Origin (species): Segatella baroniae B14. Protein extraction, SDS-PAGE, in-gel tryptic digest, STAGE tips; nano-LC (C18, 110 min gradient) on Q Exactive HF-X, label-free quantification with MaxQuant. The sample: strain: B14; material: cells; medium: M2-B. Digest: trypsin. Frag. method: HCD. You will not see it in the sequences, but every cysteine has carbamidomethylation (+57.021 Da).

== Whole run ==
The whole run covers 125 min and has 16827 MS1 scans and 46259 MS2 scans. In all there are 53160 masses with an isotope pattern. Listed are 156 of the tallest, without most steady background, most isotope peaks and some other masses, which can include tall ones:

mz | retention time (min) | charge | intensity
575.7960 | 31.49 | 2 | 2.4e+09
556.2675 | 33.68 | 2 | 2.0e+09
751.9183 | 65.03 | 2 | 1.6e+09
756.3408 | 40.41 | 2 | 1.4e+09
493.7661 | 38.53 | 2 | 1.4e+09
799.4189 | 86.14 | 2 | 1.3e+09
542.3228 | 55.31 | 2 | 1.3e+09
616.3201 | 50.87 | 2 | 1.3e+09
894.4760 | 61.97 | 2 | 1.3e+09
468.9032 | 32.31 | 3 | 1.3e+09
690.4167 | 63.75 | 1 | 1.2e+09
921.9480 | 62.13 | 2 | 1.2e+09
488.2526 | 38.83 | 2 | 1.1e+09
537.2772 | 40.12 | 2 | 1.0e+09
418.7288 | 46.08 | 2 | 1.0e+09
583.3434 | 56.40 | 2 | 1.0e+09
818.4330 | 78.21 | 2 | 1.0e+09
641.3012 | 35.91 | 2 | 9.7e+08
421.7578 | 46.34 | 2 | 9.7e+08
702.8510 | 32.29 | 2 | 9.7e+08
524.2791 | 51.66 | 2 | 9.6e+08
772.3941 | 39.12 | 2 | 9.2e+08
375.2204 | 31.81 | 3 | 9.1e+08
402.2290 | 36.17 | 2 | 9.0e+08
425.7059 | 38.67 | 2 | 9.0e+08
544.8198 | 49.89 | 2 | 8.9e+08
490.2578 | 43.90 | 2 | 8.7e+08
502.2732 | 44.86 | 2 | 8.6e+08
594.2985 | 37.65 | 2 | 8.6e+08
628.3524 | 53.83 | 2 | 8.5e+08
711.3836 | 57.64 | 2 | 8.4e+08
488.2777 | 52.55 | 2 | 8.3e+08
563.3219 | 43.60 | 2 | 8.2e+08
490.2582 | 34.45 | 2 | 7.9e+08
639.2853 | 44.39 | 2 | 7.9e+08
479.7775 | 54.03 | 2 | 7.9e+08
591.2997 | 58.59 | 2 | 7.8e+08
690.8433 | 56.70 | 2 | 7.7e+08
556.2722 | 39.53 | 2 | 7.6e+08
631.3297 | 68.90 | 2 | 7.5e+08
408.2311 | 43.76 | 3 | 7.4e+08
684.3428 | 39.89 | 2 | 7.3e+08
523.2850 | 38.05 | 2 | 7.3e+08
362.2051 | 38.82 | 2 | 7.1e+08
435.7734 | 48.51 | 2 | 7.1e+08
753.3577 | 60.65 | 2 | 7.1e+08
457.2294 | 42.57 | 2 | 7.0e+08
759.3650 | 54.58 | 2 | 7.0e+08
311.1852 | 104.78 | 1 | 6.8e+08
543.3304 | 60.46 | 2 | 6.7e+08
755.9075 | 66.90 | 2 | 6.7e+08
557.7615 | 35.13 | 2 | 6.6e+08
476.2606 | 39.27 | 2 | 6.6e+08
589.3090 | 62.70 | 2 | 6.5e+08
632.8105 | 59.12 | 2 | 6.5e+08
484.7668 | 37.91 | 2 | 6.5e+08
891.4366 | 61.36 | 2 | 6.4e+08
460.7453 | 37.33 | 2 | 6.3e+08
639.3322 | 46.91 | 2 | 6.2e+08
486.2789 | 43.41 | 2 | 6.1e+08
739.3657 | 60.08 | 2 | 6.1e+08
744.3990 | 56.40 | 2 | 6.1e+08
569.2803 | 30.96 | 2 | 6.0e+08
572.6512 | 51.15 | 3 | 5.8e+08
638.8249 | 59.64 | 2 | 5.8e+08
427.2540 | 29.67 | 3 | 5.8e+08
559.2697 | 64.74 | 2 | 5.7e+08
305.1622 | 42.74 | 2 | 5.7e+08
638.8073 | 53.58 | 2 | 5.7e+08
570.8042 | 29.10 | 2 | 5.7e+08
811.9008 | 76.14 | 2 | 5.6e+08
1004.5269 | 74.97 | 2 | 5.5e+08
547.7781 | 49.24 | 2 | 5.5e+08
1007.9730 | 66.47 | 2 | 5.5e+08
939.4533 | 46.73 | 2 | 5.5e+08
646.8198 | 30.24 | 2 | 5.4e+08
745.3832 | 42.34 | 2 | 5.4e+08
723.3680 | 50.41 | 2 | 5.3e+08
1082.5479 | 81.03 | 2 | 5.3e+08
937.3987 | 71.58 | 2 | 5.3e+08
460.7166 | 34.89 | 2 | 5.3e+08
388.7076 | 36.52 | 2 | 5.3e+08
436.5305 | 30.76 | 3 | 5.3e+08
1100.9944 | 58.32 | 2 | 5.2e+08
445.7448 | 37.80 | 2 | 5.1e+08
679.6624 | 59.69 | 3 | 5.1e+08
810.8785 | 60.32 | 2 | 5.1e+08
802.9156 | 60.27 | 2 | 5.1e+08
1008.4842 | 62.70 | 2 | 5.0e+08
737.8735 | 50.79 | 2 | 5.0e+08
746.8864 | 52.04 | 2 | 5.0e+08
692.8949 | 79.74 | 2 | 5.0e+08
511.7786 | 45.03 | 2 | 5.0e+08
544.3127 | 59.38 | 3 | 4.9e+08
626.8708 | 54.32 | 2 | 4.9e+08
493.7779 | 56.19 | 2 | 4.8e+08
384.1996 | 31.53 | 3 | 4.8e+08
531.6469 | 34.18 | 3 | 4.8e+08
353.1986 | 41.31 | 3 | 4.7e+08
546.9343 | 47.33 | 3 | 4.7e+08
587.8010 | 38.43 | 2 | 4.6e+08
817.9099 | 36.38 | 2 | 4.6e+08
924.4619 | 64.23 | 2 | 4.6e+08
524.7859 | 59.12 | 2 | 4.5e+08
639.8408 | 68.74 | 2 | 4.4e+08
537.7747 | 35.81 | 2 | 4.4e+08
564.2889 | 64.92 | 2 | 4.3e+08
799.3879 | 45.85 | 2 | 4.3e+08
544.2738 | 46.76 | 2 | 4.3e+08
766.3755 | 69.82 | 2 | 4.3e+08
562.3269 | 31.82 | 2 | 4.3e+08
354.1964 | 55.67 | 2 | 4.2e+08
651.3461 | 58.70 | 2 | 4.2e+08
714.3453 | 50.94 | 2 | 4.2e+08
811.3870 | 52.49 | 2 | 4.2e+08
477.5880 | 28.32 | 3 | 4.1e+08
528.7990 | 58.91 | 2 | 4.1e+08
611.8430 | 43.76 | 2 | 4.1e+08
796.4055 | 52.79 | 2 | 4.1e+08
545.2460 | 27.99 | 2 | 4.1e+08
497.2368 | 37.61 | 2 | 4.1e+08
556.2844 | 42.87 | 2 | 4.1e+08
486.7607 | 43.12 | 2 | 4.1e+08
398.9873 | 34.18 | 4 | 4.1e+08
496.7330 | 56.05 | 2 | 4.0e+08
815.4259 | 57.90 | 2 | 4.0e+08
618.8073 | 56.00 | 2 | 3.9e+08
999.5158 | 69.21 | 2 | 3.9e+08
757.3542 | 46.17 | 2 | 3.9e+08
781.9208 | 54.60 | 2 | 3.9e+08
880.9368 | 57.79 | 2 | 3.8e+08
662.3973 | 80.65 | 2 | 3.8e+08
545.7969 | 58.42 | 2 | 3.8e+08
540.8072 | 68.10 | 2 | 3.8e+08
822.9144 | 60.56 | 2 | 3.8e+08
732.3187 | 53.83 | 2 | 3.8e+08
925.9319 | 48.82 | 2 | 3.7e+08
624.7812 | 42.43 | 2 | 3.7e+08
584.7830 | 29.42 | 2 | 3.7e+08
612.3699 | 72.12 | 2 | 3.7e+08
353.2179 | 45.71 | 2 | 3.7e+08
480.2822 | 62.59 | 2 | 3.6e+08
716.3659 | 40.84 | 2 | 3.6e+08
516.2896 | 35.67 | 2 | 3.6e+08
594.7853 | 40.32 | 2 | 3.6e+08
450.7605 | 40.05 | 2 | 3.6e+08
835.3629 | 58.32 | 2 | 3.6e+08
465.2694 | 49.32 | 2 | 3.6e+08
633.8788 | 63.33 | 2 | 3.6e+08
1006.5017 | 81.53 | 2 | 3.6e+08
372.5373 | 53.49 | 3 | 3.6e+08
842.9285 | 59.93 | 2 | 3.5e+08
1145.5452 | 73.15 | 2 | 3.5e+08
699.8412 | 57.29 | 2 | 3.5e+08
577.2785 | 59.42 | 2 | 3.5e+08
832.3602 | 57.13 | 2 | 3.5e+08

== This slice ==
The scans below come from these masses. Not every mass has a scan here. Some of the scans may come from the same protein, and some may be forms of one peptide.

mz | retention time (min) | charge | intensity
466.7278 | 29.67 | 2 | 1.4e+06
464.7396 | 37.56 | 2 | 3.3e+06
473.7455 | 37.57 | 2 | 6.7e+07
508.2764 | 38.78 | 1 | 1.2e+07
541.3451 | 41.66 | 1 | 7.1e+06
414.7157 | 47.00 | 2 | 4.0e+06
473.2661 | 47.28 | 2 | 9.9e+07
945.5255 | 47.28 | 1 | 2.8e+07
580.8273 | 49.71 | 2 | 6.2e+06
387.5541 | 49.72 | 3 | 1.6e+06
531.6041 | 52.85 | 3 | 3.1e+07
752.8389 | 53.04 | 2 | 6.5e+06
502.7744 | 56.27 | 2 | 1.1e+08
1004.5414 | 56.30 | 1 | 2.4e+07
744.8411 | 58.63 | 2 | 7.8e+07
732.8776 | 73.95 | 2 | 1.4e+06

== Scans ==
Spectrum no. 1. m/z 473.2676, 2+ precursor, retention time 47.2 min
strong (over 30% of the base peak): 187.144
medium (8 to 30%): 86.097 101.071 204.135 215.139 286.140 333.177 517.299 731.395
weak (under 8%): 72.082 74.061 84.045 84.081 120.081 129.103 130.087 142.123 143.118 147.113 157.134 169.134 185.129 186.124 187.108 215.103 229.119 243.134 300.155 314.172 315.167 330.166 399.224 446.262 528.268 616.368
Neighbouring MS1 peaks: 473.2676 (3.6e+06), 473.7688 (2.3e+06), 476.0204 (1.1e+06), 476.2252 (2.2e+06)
Labelled peaks:
y1 +K	147.113
y2 +G	204.135
y3 +E	333.177
y4 +L	446.262
y5 +A	517.299
y6 +V	616.368
y7 +D	731.395
b2 +TI	215.139
b3 +D	330.166
y1-H2O	129.103
y1-NH3	130.087
y2-H2O	186.124
y2-NH3	187.108
y3-H2O	315.167
a1	74.061
a2	187.144
int(AL-CO)	157.134
int(AL)	185.129
int(DV)	215.103
int(ID)	229.119
int(LE)	243.134
int(DVA)	286.140
int(LEG)	300.155
int(ALE)	314.172
int(IDVA)	399.224
imm V	72.082
imm E-H2O	84.045
imm K-NH3	84.081
imm L/I	86.097
Top hit: TIDVALEGK (firm)
From: Putative RagA protein (PBR_0001, D8DXH1, Segatella baroniae)

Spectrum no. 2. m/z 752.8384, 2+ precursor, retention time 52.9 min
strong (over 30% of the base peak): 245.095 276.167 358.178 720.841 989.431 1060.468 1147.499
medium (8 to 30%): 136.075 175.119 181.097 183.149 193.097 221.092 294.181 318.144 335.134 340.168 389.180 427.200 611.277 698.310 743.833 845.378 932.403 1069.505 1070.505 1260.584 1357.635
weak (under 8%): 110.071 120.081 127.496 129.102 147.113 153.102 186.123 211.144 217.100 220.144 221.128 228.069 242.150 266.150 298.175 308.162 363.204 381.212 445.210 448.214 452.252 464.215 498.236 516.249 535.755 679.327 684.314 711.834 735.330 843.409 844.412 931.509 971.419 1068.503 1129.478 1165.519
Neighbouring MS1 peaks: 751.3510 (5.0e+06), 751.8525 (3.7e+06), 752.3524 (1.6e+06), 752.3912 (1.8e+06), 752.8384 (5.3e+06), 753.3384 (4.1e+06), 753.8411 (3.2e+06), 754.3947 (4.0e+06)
Labelled peaks:
y1 +R	175.119
y2 +T	276.167
y4 +GD	448.214
y5 +Y	611.277
y6 +S	698.310
y7 +F	845.378
y8 +S	932.403
y9 +G	989.431
y10 +A	1060.468
y11 +S	1147.499
y12 +L	1260.584
y13 +P	1357.635
y13 2+	679.327
b2 +M(ox)P	245.095
b3 +L	358.178
b4 +S	445.210
b5 +A	516.249
y9-H2O	971.419
b2-CH4SO	181.097
b3-CH4SO	294.181
b3-H2O	340.168
b4-CH4SO	381.212
b4-H2O	427.200
b5-CH4SO	452.252
b5-H2O	498.236
b12-CH4SO	1165.519
a2	217.100
precursor-CH4SO 2+	720.841
precursor-H2O 2+	743.833
int(PL-CO)	183.149
int(YG-CO)	193.097
int(PL)	211.144
int(YG)	221.092
int(PLS)	298.175
imm F	120.081
imm Y	136.075
Top hit: M(ox)PLSAGSFSYGDTR (firm)
From: Putative RagA protein (PBR_0001, D8DXH1, Segatella baroniae)

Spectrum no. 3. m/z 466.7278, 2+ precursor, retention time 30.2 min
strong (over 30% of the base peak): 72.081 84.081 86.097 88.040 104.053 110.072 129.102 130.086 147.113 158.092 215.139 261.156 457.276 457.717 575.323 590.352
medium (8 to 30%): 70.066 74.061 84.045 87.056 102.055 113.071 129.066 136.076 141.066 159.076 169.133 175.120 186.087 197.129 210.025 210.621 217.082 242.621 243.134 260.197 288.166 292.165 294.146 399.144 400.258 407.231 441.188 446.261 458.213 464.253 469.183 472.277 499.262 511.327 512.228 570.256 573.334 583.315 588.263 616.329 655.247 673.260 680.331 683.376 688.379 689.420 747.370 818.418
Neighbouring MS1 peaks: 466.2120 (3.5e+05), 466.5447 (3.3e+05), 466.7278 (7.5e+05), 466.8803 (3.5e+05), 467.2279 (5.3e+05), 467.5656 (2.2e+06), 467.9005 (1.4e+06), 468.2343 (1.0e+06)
Labelled peaks:
y1 +K	147.113
y2 +M(ox)	294.146
y3 +L	407.231
y5 +PA	575.323
y5 2+	288.166
y7 +GD	747.370
y8 +A	818.418
b2 +NA	186.087
y1-H2O	129.102
y1-NH3	130.086
y5-CH4SO	511.327
y7-CH4SO	683.376
a1	87.056
a2	158.092
precursor-H2O 2+	457.717
precursor-NH3 2+	458.213
imm P	70.066
imm K-NH3	84.081
imm L/I	86.097
imm D	88.040
imm M	104.053
Top hit: NAGDPALM(ox)K (firm)
From: Putative RagA protein (PBR_0001, D8DXH1, Segatella baroniae)

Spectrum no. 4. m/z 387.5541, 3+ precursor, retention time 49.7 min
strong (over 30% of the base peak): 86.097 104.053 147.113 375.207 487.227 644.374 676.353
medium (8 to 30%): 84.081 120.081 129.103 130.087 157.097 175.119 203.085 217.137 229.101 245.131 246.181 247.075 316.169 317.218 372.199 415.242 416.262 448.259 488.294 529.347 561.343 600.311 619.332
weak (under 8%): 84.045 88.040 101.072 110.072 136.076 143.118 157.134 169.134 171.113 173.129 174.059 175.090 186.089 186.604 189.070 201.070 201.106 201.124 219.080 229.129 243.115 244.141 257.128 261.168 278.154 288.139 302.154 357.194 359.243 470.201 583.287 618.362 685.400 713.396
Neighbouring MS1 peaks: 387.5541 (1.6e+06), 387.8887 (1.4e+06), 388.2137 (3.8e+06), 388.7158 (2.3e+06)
Labelled peaks:
y1 +K	147.113
y2 +V	246.181
y3 +A	317.218
y4 +M	448.259
y5 +L	561.343
b2 +RS	244.141
b3 +Q	372.199
b3 2+	186.604
b4 +D	487.227
b5 +L	600.311
b6 +L	713.396
y1-H2O	129.103
y1-NH3	130.087
b4-NH3	470.201
b5-NH3	583.287
a6	685.400
int(AV-CO)	143.118
int(AV)	171.113
int(MA-CO)	175.090
int(MA)	203.085
int(LM-CO)	217.137
int(LM)	245.131
int(MAV)	302.154
int(LMA)	316.169
imm Q-NH3	84.045
imm K-NH3	84.081
imm L/I	86.097
imm D	88.040
imm Q	101.072
imm M	104.053
Top hit: RSQDLLMAVK (firm)
From: Putative RagA protein (PBR_0001, D8DXH1, Segatella baroniae)
Apparently also in the isolation window: MDLGIAR, 2+, precursor 388.21. Ions: y1 175.119, b2 247.075, y3 359.243, y4 416.262, y5 529.347, y6 644.374

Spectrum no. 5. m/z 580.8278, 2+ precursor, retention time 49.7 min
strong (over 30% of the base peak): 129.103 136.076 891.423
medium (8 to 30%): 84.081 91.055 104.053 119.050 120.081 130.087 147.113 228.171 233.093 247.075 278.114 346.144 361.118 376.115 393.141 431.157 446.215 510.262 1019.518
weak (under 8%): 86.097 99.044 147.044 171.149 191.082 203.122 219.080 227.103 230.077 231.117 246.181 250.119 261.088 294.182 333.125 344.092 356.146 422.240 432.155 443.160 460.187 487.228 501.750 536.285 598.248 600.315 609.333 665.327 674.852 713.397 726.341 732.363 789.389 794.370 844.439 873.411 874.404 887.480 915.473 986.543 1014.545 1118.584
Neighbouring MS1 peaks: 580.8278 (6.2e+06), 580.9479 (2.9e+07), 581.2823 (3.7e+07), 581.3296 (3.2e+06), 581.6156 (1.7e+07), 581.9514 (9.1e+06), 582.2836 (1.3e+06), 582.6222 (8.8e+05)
Same neutral mass as scan 4, at another charge and at about the same time. The peaks in common include that scan's b4, b5, b6, y1 and y2.
Labelled peaks:
y1 +K	147.113
y2 +V	246.181
b4	487.228
b5 +L	600.315
b6 +L	713.397
b7 +M	844.439
b8 +A	915.473
b9 +V	1014.545
y1-H2O	129.103
y1-NH3	130.087
y2-H2O	228.171
y9-H2O	986.543
a8	887.480
imm K-NH3	84.081
imm L/I	86.097
imm M	104.053
Top hit: RSQDLLMAVK (good)
From: Putative RagA protein (PBR_0001, D8DXH1, Segatella baroniae)
Apparently also in the isolation window: YNDMVVKPEENGAFK, 3+, precursor 580.95. Ions: b2 278.114, y2 294.182, b3 393.141, y4 422.240, y5 536.285, y6 665.327, y7 794.370, y8 891.423, y9 1019.518, y10 1118.584

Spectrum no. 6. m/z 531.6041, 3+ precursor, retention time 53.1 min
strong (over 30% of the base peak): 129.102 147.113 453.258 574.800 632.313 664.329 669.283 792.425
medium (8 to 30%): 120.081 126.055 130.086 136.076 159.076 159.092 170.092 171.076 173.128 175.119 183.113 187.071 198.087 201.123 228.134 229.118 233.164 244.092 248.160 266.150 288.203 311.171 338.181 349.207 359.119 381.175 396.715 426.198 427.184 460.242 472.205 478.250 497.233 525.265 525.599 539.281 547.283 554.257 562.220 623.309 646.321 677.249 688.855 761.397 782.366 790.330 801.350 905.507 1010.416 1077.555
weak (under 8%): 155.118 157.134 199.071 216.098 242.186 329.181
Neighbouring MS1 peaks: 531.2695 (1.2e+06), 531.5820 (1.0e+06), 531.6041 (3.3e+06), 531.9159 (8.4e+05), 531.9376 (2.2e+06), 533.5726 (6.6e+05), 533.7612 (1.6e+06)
Labelled peaks:
y1 +K	147.113
y2 +T	248.160
y3 +T	349.207
y4 +E	478.250
y5 +W	664.329
y6 +K	792.425
y6 2+	396.715
y7 +I	905.507
y7 2+	453.258
y9 +GD	1077.555
y9 2+	539.281
y10 2+ +A	574.800
y11 2+ +D	632.313
y12 2+ +L	688.855
b2 +QS	216.098
b3 +L	329.181
y1-H2O	129.102
y1-NH3	130.086
y4-H2O	460.242
y5-H2O	646.321
y11-H2O 2+	623.309
b2-H2O	198.087
b2-NH3	199.071
b3-H2O	311.171
b4-H2O	426.198
b4-NH3	427.184
b5-H2O	497.233
b6-H2O	554.257
b7-H2O	669.283
b8-H2O	782.366
precursor-H2O 3+	525.265
precursor-NH3 3+	525.599
int(DA-CO)	159.076
int(SL-CO)	173.128
int(SL-H2O)	183.113
int(DA)	187.071
int(SL)	201.123
int(LD)	229.118
int(IK)	242.186
int(DAG)	244.092
int(DAGD)	359.119
imm W	159.092
Top hit: QSLDAGDIKWETTK at M+1 (firm)
From: Putative RagA protein (PBR_0001, D8DXH1, Segatella baroniae)

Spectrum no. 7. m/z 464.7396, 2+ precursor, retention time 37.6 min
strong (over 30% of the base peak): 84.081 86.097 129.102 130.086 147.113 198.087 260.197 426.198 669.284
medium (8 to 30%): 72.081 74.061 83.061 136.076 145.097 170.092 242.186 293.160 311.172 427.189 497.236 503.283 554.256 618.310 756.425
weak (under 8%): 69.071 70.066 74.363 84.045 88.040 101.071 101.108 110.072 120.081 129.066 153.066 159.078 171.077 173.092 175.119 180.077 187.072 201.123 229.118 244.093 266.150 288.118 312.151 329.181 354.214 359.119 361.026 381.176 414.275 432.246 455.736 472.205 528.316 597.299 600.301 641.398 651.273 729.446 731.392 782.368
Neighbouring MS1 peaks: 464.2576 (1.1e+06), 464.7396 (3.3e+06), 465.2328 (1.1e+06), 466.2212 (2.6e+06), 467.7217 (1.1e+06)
Labelled peaks:
y1 +K	147.113
y2 +I	260.197
y4 +GD	432.246
y5 +A	503.283
y6 +D	618.310
y7 +L	731.392
b2 +QS(-h2o)	198.087
b3 +L	311.172
b4 +D	426.198
b5 +A	497.236
b6 +G	554.256
b7 +D	669.284
b8 +I	782.368
y1-H2O	129.102
y1-NH3	130.086
y2-H2O	242.186
y6-H2O	600.301
b2-H2O	180.077
b3-H2O	293.160
b7-H2O	651.273
a1	101.071
a2	170.092
precursor-H2O 2+	455.736
int(AG)	129.066
int(DA-CO)	159.078
int(DA)	187.072
int(LD-CO)	201.123
int(LD)	229.118
int(DAG)	244.093
int(DAGD)	359.119
imm Q-NH3	84.045
imm K-NH3	84.081
imm L/I	86.097
imm D	88.040
imm K	101.108
Top hit: QS(-h2o)LDAGDIK (good)
From: Putative RagA protein (PBR_0001, D8DXH1, Segatella baroniae)

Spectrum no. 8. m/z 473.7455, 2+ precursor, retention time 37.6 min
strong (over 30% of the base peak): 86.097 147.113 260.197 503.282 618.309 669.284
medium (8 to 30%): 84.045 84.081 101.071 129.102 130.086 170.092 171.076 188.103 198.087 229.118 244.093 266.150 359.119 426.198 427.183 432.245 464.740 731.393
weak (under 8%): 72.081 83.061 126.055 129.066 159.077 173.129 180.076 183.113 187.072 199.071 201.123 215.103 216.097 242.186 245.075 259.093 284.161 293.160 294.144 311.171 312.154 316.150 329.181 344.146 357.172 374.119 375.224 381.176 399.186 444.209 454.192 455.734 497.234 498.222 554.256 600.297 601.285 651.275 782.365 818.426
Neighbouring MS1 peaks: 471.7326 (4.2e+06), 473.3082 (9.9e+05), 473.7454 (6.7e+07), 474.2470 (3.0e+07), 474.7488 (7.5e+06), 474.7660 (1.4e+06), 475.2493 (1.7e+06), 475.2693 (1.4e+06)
Relative to scan 7, the neutral mass is about 18.01 Da heavier. Shared peaks include that scan's y1, y2, y4, y5, y6 and y7. Moved by the same mass: scan 7's b2 to 216.097, b3 to 329.181, b4 to 444.209.
Labelled peaks:
y1 +K	147.113
y2 +I	260.197
y3 +D	375.224
y4 +G	432.245
y5 +A	503.282
y6 +D	618.309
y7 +L	731.393
y8 +S	818.426
b2 +QS	216.097
b3 +L	329.181
b4 +D	444.209
y1-H2O	129.102
y1-NH3	130.086
y2-H2O	242.186
y6-H2O	600.297
y6-NH3	601.285
b2-H2O	198.087
b2-NH3	199.071
b3-H2O	311.171
b3-NH3	312.154
b4-H2O	426.198
b4-NH3	427.183
b5-H2O	497.234
b5-NH3	498.222
b6-H2O	554.256
b7-H2O	669.284
b8-H2O	782.365
a1	101.071
a2	188.103
precursor-H2O 2+	464.740
int(AG)	129.066
int(DA-CO)	159.077
int(SL-CO)	173.129
int(SL-H2O)	183.113
int(DA)	187.072
int(SL)	201.123
int(LD)	229.118
int(DAG)	244.093
int(SLD)	316.150
int(DAGD)	359.119
imm Q-NH3	84.045
imm K-NH3	84.081
imm L/I	86.097
Top hit: QSLDAGDIK (firm)
From: Putative RagA protein (PBR_0001, D8DXH1, Segatella baroniae)

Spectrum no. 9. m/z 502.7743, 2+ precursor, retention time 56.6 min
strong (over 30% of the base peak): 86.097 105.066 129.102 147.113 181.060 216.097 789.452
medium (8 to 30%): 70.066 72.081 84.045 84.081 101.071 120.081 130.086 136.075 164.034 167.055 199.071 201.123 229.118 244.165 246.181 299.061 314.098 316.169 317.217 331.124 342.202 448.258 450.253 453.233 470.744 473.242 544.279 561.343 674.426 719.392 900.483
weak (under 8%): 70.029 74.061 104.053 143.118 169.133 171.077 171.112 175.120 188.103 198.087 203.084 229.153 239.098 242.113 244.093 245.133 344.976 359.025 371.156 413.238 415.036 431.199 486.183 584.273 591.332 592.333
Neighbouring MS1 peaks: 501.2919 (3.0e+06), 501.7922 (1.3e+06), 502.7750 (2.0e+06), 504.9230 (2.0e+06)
Against scan 4, the neutral mass is about 156.11 Da lighter. The peaks in common include that scan's y1, y2, y3, y4 and y5. Moved by the same mass: scan 4's b3 to 216.097 (b2 here), b4 to 331.124 (b3 here).
Labelled peaks:
y1 +K	147.113
y2 +V	246.181
y3 +A	317.217
y4 +M	448.258
y5 +L	561.343
y6 +L	674.426
y7 +D	789.452
b2 +SQ	216.097
b3 +D	331.124
y1-H2O	129.102
y1-NH3	130.086
y2-NH3	229.153
y8-NH3	900.483
y8-H2O 2+	450.253
b2-H2O	198.087
b2-NH3	199.071
b3-NH3	314.098
a2	188.103
int(AV-CO)	143.118
int(AV)	171.112
int(DL-CO)	201.123
int(MA)	203.084
int(DL)	229.118
int(QD)	244.093
int(LM)	245.133
int(LMA)	316.169
int(DLL)	342.202
int(DLLM)	473.242
imm V	72.081
imm Q-NH3	84.045
imm K-NH3	84.081
imm L/I	86.097
imm Q	101.071
imm M	104.053
Top hit: SQDLLMAVK (firm)
From: Putative RagA protein (PBR_0001, D8DXH1, Segatella baroniae)

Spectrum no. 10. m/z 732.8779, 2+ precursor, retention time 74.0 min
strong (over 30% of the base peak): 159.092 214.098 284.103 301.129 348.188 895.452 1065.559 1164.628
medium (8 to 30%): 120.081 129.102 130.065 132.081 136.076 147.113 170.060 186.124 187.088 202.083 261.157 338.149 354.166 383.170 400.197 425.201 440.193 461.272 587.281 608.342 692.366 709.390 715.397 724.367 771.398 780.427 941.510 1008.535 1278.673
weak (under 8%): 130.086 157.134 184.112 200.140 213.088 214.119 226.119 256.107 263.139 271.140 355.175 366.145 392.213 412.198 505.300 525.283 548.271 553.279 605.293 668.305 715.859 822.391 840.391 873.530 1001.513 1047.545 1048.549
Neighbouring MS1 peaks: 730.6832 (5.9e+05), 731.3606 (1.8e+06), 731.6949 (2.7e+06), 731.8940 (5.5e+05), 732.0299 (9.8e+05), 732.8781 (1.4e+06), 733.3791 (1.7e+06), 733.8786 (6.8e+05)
Labelled peaks:
y1 +K	147.113
y2 +N	261.157
y3 +S	348.188
y4 +L	461.272
y5 +F	608.342
y6 +T	709.390
y7 +A	780.427
y8 +D	895.452
y9 +L	1008.535
y10 +G	1065.559
y11 +V	1164.628
y12 +N	1278.673
b2 +WN	301.129
b3 +V	400.197
y1-H2O	129.102
y1-NH3	130.086
y6-NH3	692.366
y10-H2O	1047.545
b2-NH3	284.103
b3-NH3	383.170
b4-NH3	440.193
b5-NH3	553.279
b6-NH3	668.305
b8-NH3	840.391
precursor-NH3 2+	724.367
int(NV-CO)	186.124
int(SN)	202.083
int(NV)	214.119
int(NVG)	271.140
imm F	120.081
imm W	159.092
y10-H2O iso1	1048.549
Top hit: WNVGLDATFLSNK (firm)
From: Putative RagA protein (PBR_0001, D8DXH1, Segatella baroniae)

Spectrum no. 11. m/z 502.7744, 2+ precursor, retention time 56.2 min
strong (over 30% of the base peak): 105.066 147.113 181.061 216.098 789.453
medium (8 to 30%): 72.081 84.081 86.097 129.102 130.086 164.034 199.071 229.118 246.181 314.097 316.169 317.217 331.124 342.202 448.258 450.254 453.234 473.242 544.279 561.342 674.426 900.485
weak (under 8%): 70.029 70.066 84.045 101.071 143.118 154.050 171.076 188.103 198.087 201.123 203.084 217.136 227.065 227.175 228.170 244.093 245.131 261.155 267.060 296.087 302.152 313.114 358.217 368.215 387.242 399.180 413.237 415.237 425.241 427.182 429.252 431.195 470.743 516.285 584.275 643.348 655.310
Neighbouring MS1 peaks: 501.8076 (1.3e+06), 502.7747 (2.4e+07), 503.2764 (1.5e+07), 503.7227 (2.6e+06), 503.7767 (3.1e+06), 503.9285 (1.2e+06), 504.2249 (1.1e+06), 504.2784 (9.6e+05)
Same precursor as scan 9 and at about the same time. Recurring here: scan 9's b3, y1, y2, y3, y4, y5, y6 and y7.
Labelled peaks:
y1 +K	147.113
y2 +V	246.181
y3 +A	317.217
y4 +M	448.258
y5 +L	561.342
y6 +L	674.426
y7 +D	789.453
b2 +SQ	216.098
b3 +D	331.124
y1-H2O	129.102
y1-NH3	130.086
y2-H2O	228.170
y8-NH3	900.485
y8-H2O 2+	450.254
b2-H2O	198.087
b2-NH3	199.071
b3-H2O	313.114
b3-NH3	314.097
b4-NH3	427.182
a2	188.103
int(DL-CO)	201.123
int(MA)	203.084
int(LM-CO)	217.136
int(LL)	227.175
int(DL)	229.118
int(QD)	244.093
int(LM)	245.131
int(MAV)	302.152
int(LMA)	316.169
int(DLL)	342.202
int(LLM)	358.217
int(LMAV)	415.237
int(LLMA)	429.252
int(DLLM)	473.242
imm V	72.081
imm Q-NH3	84.045
imm K-NH3	84.081
imm L/I	86.097
imm Q	101.071
Top hit: SQDLLMAVK (firm)
From: Putative RagA protein (PBR_0001, D8DXH1, Segatella baroniae)

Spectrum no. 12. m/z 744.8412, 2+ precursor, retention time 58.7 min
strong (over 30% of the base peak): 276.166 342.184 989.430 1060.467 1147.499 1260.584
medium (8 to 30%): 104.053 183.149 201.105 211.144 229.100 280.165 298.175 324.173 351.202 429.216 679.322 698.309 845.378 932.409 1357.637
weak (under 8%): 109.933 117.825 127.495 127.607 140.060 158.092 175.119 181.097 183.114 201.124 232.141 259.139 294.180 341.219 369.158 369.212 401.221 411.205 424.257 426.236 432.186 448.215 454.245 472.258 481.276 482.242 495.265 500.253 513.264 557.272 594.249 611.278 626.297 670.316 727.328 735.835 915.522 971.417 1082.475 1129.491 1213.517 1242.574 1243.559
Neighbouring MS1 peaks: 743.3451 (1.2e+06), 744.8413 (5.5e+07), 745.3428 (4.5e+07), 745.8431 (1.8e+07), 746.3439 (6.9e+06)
Compared with scan 2, this peptide measures about 15.99 Da lighter. The peaks in common include scan 2's y7, y8, y9, y10, y11, y12, y13 and y13 2+. Moved by the same mass: that scan's b2 to 229.100, b3 to 342.184, b4 to 429.216, b5 to 500.253.
Labelled peaks:
y1 +R	175.119
y2 +T	276.166
y4 +GD	448.215
y5 +Y	611.278
y6 +S	698.309
y7 +F	845.378
y8 +S	932.409
y9 +G	989.430
y10 +A	1060.467
y11 +S	1147.499
y12 +L	1260.584
y13 +P	1357.637
y13 2+	679.322
b2 +MP	229.100
b3 +L	342.184
b4 +S	429.216
b5 +A	500.253
b6 +G	557.272
b12	1213.517
y1-NH3	158.092
y2-NH3	259.139
y5-NH3	594.249
y9-H2O	971.417
y11-H2O	1129.491
y12-H2O	1242.574
y12-NH3	1243.559
y13-H2O 2+	670.316
b3-H2O	324.173
b4-H2O	411.205
b5-H2O	482.242
b7-H2O	626.297
a2	201.105
a4	401.221
a5	472.258
precursor-H2O 2+	735.835
int(LS-H2O)	183.114
int(PL-CO)	183.149
int(LS)	201.124
int(PL)	211.144
int(PLS-H2O)	280.165
int(PLS)	298.175
int(PLSA)	369.212
int(PLSAG)	426.236
int(PLSAGS)	513.264
imm M	104.053
Top hit: MPLSAGSFSYGDTR (firm)
From: Putative RagA protein (PBR_0001, D8DXH1, Segatella baroniae)

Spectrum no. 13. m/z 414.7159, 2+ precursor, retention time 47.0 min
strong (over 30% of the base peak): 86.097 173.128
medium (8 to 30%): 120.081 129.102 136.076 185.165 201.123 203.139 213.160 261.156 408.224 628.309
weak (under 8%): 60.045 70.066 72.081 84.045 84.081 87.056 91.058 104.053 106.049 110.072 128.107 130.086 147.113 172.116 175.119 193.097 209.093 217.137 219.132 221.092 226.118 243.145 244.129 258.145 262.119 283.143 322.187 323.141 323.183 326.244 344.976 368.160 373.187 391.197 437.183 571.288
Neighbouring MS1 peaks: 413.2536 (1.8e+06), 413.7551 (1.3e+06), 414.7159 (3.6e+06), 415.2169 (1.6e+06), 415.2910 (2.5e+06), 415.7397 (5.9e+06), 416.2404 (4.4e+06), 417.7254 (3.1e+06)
Labelled peaks:
y1 +K	147.113
y2 +N	261.156
y3 +F	408.224
y4 +Y	571.288
y5 +G	628.309
b2 +SL	201.123
b3 +G	258.145
y1-H2O	129.102
y1-NH3	130.086
y2-H2O	243.145
y2-NH3	244.129
y3-NH3	391.197
a1	60.045
a2	173.128
int(GY-CO)	193.097
int(GY)	221.092
int(FN)	262.119
int(GYF)	368.160
imm K-NH3	84.081
imm L/I	86.097
imm N	87.056
imm F	120.081
imm Y	136.076
Top hit: SLGYFNK (firm)
From: Putative RagA protein (PBR_0001, D8DXH1, Segatella baroniae)

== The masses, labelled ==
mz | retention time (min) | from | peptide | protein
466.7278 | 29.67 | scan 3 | NAGDPALM(ox)K | Putative RagA protein (D8DXH1)
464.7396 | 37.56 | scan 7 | QS(-h2o)LDAGDIK | Putative RagA protein (D8DXH1)
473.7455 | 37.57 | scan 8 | QSLDAGDIK | Putative RagA protein (D8DXH1)
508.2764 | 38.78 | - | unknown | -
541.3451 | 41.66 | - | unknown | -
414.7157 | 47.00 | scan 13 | SLGYFNK | Putative RagA protein (D8DXH1)
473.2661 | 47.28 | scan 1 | TIDVALEGK | Putative RagA protein (D8DXH1)
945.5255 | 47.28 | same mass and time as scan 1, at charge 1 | TIDVALEGK | Putative RagA protein (D8DXH1)
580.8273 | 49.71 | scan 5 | RSQDLLMAVK | Putative RagA protein (D8DXH1)
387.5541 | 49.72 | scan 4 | RSQDLLMAVK | Putative RagA protein (D8DXH1)
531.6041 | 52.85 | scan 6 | QSLDAGDIKWETTK at M+1 | Putative RagA protein (D8DXH1)
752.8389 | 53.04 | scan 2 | M(ox)PLSAGSFSYGDTR | Putative RagA protein (D8DXH1)
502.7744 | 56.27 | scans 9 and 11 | SQDLLMAVK | Putative RagA protein (D8DXH1)
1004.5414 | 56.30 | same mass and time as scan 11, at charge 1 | SQDLLMAVK | Putative RagA protein (D8DXH1)
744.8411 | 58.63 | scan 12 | MPLSAGSFSYGDTR | Putative RagA protein (D8DXH1)
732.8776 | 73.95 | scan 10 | WNVGLDATFLSNK | Putative RagA protein (D8DXH1)

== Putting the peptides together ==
- Scans 1, 2, 3, 4, 5, 6, 7, 8, 9, 10, 11, 12 and 13: 9 peptides of Putative RagA protein (PBR_0001, D8DXH1, Segatella baroniae). These scans cover residues 693-724, 732-762 and 794-806 of its 943 residues.